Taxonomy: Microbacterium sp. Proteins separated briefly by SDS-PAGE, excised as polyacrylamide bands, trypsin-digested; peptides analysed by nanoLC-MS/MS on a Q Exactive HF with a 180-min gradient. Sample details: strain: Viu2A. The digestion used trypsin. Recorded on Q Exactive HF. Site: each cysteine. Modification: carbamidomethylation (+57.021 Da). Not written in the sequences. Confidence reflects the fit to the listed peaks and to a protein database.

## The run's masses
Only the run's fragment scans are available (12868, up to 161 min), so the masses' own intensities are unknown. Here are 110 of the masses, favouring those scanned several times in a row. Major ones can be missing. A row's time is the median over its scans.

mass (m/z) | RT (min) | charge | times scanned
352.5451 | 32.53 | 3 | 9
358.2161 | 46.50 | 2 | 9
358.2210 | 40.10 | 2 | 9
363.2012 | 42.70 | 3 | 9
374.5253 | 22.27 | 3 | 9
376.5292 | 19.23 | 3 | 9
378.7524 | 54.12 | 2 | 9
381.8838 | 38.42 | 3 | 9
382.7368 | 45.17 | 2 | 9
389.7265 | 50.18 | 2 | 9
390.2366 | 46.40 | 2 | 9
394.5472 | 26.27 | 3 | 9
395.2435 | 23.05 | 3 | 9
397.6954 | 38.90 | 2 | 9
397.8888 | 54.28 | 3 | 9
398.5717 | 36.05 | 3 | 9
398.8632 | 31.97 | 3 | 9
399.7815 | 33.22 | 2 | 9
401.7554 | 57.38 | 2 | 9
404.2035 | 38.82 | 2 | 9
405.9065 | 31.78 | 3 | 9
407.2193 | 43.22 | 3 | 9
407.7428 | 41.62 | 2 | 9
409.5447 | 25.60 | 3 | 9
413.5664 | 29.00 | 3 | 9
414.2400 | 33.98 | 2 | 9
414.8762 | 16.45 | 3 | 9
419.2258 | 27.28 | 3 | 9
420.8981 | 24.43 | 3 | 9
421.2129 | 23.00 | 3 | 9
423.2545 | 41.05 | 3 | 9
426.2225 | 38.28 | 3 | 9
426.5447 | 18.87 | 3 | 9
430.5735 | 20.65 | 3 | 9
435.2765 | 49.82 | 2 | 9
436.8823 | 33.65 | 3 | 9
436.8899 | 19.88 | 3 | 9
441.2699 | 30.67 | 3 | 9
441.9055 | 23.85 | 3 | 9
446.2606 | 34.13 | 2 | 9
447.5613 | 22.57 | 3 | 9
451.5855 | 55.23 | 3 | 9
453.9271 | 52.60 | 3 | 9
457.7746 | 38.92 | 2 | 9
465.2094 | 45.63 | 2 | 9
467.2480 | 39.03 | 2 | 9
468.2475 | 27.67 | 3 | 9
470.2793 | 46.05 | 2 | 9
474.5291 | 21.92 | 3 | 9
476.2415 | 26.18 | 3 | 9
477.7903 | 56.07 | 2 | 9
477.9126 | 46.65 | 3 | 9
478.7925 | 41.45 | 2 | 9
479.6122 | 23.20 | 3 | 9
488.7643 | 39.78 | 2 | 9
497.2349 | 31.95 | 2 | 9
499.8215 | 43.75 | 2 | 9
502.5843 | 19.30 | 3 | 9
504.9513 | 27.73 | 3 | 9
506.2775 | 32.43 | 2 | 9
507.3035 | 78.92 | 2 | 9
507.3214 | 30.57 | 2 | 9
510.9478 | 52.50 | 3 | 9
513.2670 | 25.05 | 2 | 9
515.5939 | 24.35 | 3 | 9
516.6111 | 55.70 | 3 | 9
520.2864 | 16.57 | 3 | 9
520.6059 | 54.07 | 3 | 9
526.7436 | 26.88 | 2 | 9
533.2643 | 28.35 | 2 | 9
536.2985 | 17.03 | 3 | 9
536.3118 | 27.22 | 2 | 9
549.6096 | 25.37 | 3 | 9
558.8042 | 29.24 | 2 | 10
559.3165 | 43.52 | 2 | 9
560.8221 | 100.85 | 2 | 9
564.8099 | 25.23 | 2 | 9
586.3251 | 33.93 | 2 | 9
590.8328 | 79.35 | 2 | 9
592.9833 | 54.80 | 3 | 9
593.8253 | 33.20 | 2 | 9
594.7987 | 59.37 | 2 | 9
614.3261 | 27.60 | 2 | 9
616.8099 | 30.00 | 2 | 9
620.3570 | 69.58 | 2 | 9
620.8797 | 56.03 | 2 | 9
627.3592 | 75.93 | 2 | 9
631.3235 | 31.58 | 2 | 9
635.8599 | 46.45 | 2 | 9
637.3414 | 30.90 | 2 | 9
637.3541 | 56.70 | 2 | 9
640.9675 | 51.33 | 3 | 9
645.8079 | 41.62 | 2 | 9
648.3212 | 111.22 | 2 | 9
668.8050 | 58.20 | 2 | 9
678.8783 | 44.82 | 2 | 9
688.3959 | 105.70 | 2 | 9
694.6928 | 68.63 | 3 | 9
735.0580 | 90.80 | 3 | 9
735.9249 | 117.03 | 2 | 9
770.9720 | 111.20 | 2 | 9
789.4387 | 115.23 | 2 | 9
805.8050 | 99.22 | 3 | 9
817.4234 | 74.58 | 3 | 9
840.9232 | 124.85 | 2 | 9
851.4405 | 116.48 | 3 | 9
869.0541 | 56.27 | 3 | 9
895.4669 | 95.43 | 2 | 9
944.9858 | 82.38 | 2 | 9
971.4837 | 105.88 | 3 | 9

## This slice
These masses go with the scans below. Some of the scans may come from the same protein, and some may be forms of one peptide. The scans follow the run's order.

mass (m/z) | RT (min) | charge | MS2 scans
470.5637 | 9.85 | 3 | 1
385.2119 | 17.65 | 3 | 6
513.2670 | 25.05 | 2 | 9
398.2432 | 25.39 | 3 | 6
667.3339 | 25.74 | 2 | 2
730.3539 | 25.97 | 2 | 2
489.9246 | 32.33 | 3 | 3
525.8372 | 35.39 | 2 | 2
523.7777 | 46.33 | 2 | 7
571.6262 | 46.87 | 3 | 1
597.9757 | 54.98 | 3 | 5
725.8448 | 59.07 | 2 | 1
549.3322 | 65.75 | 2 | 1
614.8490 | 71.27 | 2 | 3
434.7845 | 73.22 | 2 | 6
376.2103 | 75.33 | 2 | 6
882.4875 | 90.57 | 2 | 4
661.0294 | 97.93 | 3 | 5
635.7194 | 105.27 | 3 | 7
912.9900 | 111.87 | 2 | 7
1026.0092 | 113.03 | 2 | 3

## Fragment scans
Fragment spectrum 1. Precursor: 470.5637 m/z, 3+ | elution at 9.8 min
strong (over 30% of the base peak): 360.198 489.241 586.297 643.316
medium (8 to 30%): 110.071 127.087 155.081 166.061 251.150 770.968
Top candidate: IHSTEAQGPEGGAR (90%)
Explained peaks: 110.071 = immonium H, 127.087 = int GP-CO, 155.081 = int GP, 251.150 = b2, 360.198 = y4, 489.241 = y5, 586.297 = y6, 643.316 = y7

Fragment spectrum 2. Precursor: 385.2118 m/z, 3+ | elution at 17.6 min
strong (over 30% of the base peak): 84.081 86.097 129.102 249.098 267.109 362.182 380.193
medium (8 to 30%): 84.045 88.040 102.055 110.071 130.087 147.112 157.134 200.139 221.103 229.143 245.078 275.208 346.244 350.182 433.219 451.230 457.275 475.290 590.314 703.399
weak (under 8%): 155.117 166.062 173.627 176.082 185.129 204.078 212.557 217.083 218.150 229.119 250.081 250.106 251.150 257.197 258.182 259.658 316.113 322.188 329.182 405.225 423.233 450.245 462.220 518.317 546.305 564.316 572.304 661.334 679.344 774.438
Top candidate: EHLAIDEAKK (99%)
Explained peaks: 84.045 = immonium E-H2O, 84.081 = immonium K-NH3, 86.097 = immonium L/I, 88.040 = immonium D, 102.055 = a1, 110.071 = immonium H, 129.102 = y1-H2O, 130.087 = y1-NH3, 147.112 = y1, 157.134 = int LA-CO, 173.627 = y3++, 185.129 = int LA, 200.139 = int AK, 217.083 = int DE-CO, 229.119 = int ID, 229.143 = y4-H2O++, 245.078 = int DE, 249.098 = b2-H2O, 251.150 = int HL, 257.197 = y2-H2O, 258.182 = y2-NH3, 267.109 = b2, 275.208 = y2, 316.113 = int DEA, 322.188 = int HLA, 329.182 = int EAK, 346.244 = y3, 362.182 = b3-H2O, 380.193 = b3, 423.233 = a4, 433.219 = b4-H2O, 451.230 = b4, 457.275 = y4-H2O, 475.290 = y4, 546.305 = b5-H2O, 564.316 = b5, 572.304 = y5-H2O, 590.314 = y5, 661.334 = b6-H2O, 679.344 = b6, 703.399 = y6, 774.438 = y7

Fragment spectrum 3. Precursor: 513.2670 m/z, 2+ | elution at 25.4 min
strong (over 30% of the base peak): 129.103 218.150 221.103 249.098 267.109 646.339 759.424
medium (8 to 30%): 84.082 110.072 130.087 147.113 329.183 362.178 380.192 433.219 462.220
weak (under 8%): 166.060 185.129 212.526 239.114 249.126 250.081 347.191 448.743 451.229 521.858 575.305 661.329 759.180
Compared with scan 2, this peptide measures about 128.09 Da lighter. Shared peaks include that scan's b2, b3, b4 and y1. Moved by the same mass: scan 2's y3 to 218.150 (y2 here), y4 to 347.191 (y3 here), y5 to 462.220 (y4 here), y6 to 575.305 (y5 here), y7 to 646.339 (y6 here).
Top candidate: EHLAIDEAK (99%)
Explained peaks: 84.082 = immonium K-NH3, 110.072 = immonium H, 129.103 = y1-H2O, 130.087 = y1-NH3, 147.113 = y1, 185.129 = int LA, 218.150 = y2, 239.114 = a2, 249.098 = b2-H2O, 267.109 = b2, 329.183 = y3-H2O, 347.191 = y3, 362.178 = b3-H2O, 380.192 = b3, 433.219 = b4-H2O, 448.743 = y8++, 451.229 = b4, 462.220 = y4, 575.305 = y5, 646.339 = y6, 661.329 = b6-H2O, 759.424 = y7

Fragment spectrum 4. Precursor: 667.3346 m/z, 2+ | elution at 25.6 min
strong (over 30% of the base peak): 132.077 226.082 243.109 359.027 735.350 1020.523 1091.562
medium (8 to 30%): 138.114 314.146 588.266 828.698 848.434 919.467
Top candidate: NQATAIGTEEATK (90%)
Explained peaks: 226.082 = b2-NH3, 243.109 = b2, 314.146 = b3, 735.350 = y7, 848.434 = y8, 919.467 = y9, 1020.523 = y10, 1091.562 = y11

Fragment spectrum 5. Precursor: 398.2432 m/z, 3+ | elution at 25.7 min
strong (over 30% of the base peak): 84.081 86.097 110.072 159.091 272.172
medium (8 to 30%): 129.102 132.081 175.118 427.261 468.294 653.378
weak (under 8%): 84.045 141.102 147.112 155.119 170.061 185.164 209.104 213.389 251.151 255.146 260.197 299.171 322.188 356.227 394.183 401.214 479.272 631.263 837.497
Top candidate: KNIALGQAHIK (99%)
Explained peaks: 84.045 = immonium Q-NH3, 84.081 = immonium K-NH3, 86.097 = immonium L/I, 110.072 = immonium H, 129.102 = y1-H2O, 147.112 = y1, 209.104 = int AH, 251.151 = int HI, 260.197 = y2, 299.171 = int NIA, 322.188 = int AHI, 356.227 = b3, 394.183 = int GQAH, 427.261 = b4, 468.294 = y4, 653.378 = y6, 837.497 = y8

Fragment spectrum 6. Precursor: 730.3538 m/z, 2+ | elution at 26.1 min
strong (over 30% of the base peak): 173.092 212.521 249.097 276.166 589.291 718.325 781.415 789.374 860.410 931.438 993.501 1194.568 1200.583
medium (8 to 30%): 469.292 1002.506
Top candidate: TASPTAAAAESPETR (99%)
Explained peaks: 173.092 = b2, 276.166 = y2, 589.291 = y5, 718.325 = y6, 789.374 = y7, 860.410 = y8, 931.438 = y9, 1200.583 = y12

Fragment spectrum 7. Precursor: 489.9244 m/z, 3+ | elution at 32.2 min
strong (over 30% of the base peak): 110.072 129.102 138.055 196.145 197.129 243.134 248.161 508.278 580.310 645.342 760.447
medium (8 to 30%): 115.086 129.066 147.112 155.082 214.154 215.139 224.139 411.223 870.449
Top candidate: QILENPQHPYTK (80%) / EILQNPQHPYTK (10%)
Different peptides fit this precursor.
Explained peaks (first sequence): 110.072 = immonium H, 129.102 = y1-H2O, 147.112 = y1, 214.154 = a2, 215.139 = int LE-CO, 224.139 = b2-H2O, 243.134 = int LE, 248.161 = y2, 411.223 = y3, 508.278 = y4, 580.310 = b5-H2O, 645.342 = y5, 870.449 = y7

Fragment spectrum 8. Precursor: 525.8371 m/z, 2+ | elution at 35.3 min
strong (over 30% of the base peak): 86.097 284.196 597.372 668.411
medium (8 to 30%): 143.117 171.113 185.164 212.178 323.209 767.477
Top candidate: GLIVAPPKAGK (90%)
Explained peaks: 86.097 = immonium L/I, 143.117 = a2, 171.113 = b2, 284.196 = b3, 323.209 = int PPK, 597.372 = y6, 668.411 = y7, 767.477 = y8

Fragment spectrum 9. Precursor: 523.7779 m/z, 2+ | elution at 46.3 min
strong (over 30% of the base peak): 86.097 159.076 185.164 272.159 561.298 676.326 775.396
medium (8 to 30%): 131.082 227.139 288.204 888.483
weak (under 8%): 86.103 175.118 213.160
Top candidate: SALVDGSELR (99%)
Explained peaks: 86.097 = immonium L/I, 131.082 = a2, 159.076 = b2, 175.118 = y1, 185.164 = int LV-CO, 213.160 = int LV, 272.159 = b3, 288.204 = y2, 561.298 = y5, 676.326 = y6, 775.396 = y7, 888.483 = y8

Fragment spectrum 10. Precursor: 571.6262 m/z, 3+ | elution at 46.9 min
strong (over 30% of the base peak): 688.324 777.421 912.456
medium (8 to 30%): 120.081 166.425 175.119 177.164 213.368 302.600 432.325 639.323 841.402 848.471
Top candidate: KGSGTQEIATTM(ox)AFVR (90%)
Explained peaks: 120.081 = immonium F, 175.119 = y1, 639.323 = y5, 688.324 = b7, 777.421 = y7-CH4SO, 912.456 = y8

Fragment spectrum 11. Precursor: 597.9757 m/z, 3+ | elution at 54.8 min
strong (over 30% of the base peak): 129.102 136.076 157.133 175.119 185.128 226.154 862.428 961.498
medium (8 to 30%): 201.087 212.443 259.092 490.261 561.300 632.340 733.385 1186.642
Top candidate: LAEEYPKVETAASLDR (99%)
Explained peaks: 136.076 = immonium Y, 157.133 = a2, 175.119 = y1, 185.128 = b2, 201.087 = int AE, 226.154 = int PK, 259.092 = int EE, 490.261 = y4, 561.300 = y5, 632.340 = y6, 733.385 = y7, 862.428 = y8, 961.498 = y9, 1186.642 = y11

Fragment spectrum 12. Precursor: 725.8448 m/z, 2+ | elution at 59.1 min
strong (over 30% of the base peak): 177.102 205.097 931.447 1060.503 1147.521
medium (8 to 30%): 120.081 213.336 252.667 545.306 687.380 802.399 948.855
Top candidate: GFVSEEDAAELQR (99%)
Explained peaks: 120.081 = immonium F, 177.102 = a2, 205.097 = b2, 545.306 = y4, 687.380 = y6, 802.399 = y7, 931.447 = y8, 1060.503 = y9, 1147.521 = y10

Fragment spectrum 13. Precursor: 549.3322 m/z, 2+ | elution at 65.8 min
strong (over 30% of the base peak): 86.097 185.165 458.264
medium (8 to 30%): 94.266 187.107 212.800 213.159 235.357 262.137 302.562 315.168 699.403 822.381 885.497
Top candidate: VISVQIPVDK (90%)
Explained peaks: 86.097 = immonium L/I, 185.165 = a2, 187.107 = int SV, 213.159 = b2, 262.137 = y2, 458.264 = y4, 699.403 = y6, 885.497 = y8

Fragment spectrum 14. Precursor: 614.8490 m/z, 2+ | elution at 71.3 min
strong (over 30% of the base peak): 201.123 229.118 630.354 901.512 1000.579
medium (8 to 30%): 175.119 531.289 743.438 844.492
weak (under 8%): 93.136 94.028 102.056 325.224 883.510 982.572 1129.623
Top candidate: VEVGTIVQLDR (99%)
Explained peaks: 102.056 = immonium E, 175.119 = y1, 201.123 = a2, 229.118 = b2, 531.289 = y4, 630.354 = y5, 743.438 = y6, 844.492 = y7, 901.512 = y8, 982.572 = y9-H2O, 1000.579 = y9, 1129.623 = y10

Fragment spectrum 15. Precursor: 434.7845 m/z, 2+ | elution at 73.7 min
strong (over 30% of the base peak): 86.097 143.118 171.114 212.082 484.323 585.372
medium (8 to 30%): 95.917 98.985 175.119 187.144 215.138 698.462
Top candidate: GLLTPVLR (99%)
Explained peaks: 86.097 = immonium L/I, 143.118 = a2, 171.114 = b2, 175.119 = y1, 187.144 = int LT-CO, 215.138 = int LT, 484.323 = y4, 585.372 = y5, 698.462 = y6

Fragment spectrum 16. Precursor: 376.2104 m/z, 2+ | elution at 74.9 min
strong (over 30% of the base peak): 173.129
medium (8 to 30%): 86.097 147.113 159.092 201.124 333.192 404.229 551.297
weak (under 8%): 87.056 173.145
Top candidate: LSFAASR (50%)
Explained peaks: 86.097 = immonium L/I, 173.129 = a2, 201.124 = b2, 333.192 = y3, 404.229 = y4, 551.297 = y5

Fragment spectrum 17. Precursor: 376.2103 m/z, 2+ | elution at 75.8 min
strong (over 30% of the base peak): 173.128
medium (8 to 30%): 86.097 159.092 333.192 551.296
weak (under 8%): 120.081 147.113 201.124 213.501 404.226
Top candidate: LSFAASR (55%)
Explained peaks: 86.097 = immonium L/I, 120.081 = immonium F, 173.128 = a2, 201.124 = b2, 333.192 = y3, 404.226 = y4, 551.296 = y5

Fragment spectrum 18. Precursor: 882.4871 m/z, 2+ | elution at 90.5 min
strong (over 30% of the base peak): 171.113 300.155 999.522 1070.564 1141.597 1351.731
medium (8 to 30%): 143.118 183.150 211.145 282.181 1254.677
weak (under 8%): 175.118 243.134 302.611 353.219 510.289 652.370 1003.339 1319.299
Top candidate: GLELPIAAPNSQGELVR (99%)
Explained peaks: 143.118 = a2, 171.113 = b2, 175.118 = y1, 183.150 = int LP-CO, 211.145 = int LP, 243.134 = int LE, 282.181 = int PIA, 300.155 = b3, 353.219 = int PIAA, 510.289 = b5, 999.522 = y9, 1070.564 = y10, 1141.597 = y11, 1254.677 = y12, 1351.731 = y13

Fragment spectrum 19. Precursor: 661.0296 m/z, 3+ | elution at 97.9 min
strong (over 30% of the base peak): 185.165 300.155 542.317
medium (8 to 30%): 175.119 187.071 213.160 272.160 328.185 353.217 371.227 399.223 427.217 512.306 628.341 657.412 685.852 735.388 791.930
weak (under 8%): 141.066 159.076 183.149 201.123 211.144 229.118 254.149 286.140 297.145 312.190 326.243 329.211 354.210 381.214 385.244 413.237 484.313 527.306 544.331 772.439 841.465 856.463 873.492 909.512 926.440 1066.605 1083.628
Top candidate: ADLVLVDGDPLTDIAAARR (99%)
Explained peaks: 159.076 = a2, 175.119 = y1, 183.149 = int PL-CO, 185.165 = int LV-CO, 187.071 = b2, 201.123 = int DL-CO, 211.144 = int PL, 213.160 = int LV, 229.118 = int DL, 272.160 = a3, 300.155 = b3, 312.190 = int PLT, 326.243 = int LVL, 328.185 = int DLV, 329.211 = y6++, 371.227 = a4, 381.214 = b4-H2O, 399.223 = b4, 427.217 = int DPLT, 484.313 = a5, 512.306 = b5, 527.306 = y5-NH3, 542.317 = y10++, 544.331 = y5, 628.341 = y12++, 657.412 = y6, 685.852 = y13++, 735.388 = y14++, 772.439 = y7, 791.930 = y15++, 841.465 = y16++, 856.463 = y8-NH3, 873.492 = y8, 1066.605 = y10-NH3, 1083.628 = y10

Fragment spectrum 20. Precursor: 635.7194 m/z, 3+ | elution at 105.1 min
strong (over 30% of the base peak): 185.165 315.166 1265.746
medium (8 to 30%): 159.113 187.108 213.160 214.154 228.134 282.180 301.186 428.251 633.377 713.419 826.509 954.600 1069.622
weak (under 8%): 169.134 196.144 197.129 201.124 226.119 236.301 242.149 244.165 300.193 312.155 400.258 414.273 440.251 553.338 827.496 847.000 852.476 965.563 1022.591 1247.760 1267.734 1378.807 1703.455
Against scan 13, this peptide measures about 807.49 Da heavier. The peaks in common include that scan's b2. Shifted by that mass: that scan's y2 to 1069.622 (y10 here), y4 to 1265.746 (y12 here).
Top candidate: VISVQIPVDKIGELIGPK (99%)
Explained peaks: 159.113 = int SV-CO, 169.134 = int PV-CO, 185.165 = a2, 187.108 = int SV, 197.129 = int PV, 201.124 = int IS, 213.160 = b2, 214.154 = int QI-CO, 228.134 = int VQ, 242.149 = int QI, 244.165 = y2, 282.180 = b3-H2O, 300.193 = b3, 301.186 = y3, 312.155 = int PVD, 315.166 = int SVQ, 414.273 = y4, 428.251 = int ISVQ, 440.251 = int PVDK, 553.338 = int PVDKI, 633.377 = y12++, 713.419 = y7, 826.509 = y8, 847.000 = y16++, 954.600 = y9, 1069.622 = y10, 1265.746 = y12, 1378.807 = b13

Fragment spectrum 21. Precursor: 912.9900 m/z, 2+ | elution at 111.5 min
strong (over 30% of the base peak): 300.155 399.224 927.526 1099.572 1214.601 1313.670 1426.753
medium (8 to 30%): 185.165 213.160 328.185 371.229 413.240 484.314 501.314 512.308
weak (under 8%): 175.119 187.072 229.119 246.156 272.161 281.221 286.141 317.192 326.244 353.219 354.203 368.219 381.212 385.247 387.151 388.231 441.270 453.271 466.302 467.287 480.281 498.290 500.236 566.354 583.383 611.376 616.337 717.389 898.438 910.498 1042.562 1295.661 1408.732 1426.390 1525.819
Against scan 19, this peptide measures about 156.10 Da lighter. Recurring here: scan 19's b2, b3, b4, b5 and y1. Shifted by that mass: scan 19's y5 to 388.231 (y4 here), y6 to 501.314 (y5 here), y7 to 616.337 (y6 here), y8 to 717.389 (y7 here), y10 to 927.526 (y9 here).
Top candidate: ADLVLVDGDPLTDIAAAR (99%)
Explained peaks: 175.119 = y1, 185.165 = int LV-CO, 187.072 = b2, 213.160 = int LV, 229.119 = int DL, 246.156 = y2, 272.161 = a3, 300.155 = b3, 317.192 = y3, 326.244 = int LVL, 328.185 = int DLV, 371.229 = a4, 381.212 = b4-H2O, 387.151 = int VDGD, 388.231 = y4, 399.224 = b4, 441.270 = int DLVL, 484.314 = a5, 501.314 = y5, 512.308 = b5, 583.383 = a6, 611.376 = b6, 616.337 = y6, 717.389 = y7, 910.498 = y9-NH3, 927.526 = y9, 1042.562 = y10, 1099.572 = y11, 1214.601 = y12, 1295.661 = y13-H2O, 1313.670 = y13, 1408.732 = y14-H2O, 1426.753 = y14, 1525.819 = y15

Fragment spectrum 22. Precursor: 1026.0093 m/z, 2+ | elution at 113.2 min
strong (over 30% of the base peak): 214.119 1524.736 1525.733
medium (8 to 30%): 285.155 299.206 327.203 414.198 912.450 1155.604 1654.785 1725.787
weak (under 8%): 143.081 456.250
Top candidate: AAAIAEPGTDIEGELFGFSR (90%)
Explained peaks: 143.081 = b2, 214.119 = b3, 299.206 = a4, 327.203 = b4, 912.450 = y8, 1524.736 = y14

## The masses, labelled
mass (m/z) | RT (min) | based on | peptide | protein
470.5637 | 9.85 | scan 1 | IHSTEAQGPEGGAR | Fe-S cluster assembly protein HesB (A0ACD4B2H7)
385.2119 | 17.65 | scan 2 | EHLAIDEAKK | rpsB
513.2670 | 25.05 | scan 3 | EHLAIDEAK | rpsB
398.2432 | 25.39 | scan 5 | KNIALGQAHIK | rpsK
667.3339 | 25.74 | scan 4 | NQATAIGTEEATK | Type I restriction enzyme HsdR N-terminal domain-containing protein (A0AAJ5VBS8)
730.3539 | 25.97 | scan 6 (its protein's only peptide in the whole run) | TASPTAAAAESPETR | Uncharacterized protein (A0A4Y4B3S5) (rests on one peptide)
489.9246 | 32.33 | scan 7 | QILENPQHPYTK (uncertain) | ABC transporter ATP-binding protein (A0ACD4B2I8), if the peptide is right
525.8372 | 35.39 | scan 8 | GLIVAPPKAGK | rho
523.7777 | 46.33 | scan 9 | SALVDGSELR | FHA domain-containing protein (A0ACD4B9E2)
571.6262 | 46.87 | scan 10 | KGSGTQEIATTM(ox)AFVR | aceE
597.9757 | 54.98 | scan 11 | LAEEYPKVETAASLDR | rpoC
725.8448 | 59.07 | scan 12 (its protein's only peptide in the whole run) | GFVSEEDAAELQR | Alpha/beta hydrolase (A0AAD3X457) (rests on one peptide)
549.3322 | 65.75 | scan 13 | VISVQIPVDK | pnp
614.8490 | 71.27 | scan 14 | VEVGTIVQLDR | rplU
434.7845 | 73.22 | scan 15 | GLLTPVLR | Dihydrolipoamide acetyltransferase component of pyruvate dehydrogenase complex (A0A4Y4BAF7)
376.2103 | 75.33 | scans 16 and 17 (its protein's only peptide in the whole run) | LSFAASR (uncertain) | Lipoprotein (A0A4Y3QRY9), if the peptide is right (rests on one peptide)
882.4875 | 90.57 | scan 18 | GLELPIAAPNSQGELVR | rpoC
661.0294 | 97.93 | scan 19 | ADLVLVDGDPLTDIAAARR | Amidohydrolase (A0A2T7VZK8)
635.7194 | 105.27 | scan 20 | VISVQIPVDKIGELIGPK | pnp
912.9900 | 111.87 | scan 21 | ADLVLVDGDPLTDIAAAR | Amidohydrolase (A0A2T7VZK8)
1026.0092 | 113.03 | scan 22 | AAAIAEPGTDIEGELFGFSR | atpH

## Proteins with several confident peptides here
- Scans 2 and 3: 2 peptides of 30S ribosomal protein S2 (rpsB, A0ACD4B1K3, Microbacterium maritypicum). These scans cover residues 170-179 of its 316 residues.
- Scans 11 and 18: 2 peptides of DNA-directed RNA polymerase subunit beta' (rpoC, A0A4Y4B5L0, Microbacterium maritypicum). These scans cover residues 683-698 and 879-895 of its 1291 residues.
- Scans 13 and 20: 2 peptides of Polyribonucleotide nucleotidyltransferase (pnp, A0A4Y4B6L8, Microbacterium maritypicum). These scans cover residues 599-616 of its 758 residues.
- Scans 19 and 21: 2 peptides of Amidohydrolase (DC432_14890, A0A2T7VZK8, Microbacterium testaceum). These scans cover residues 359-377 of its 388 residues.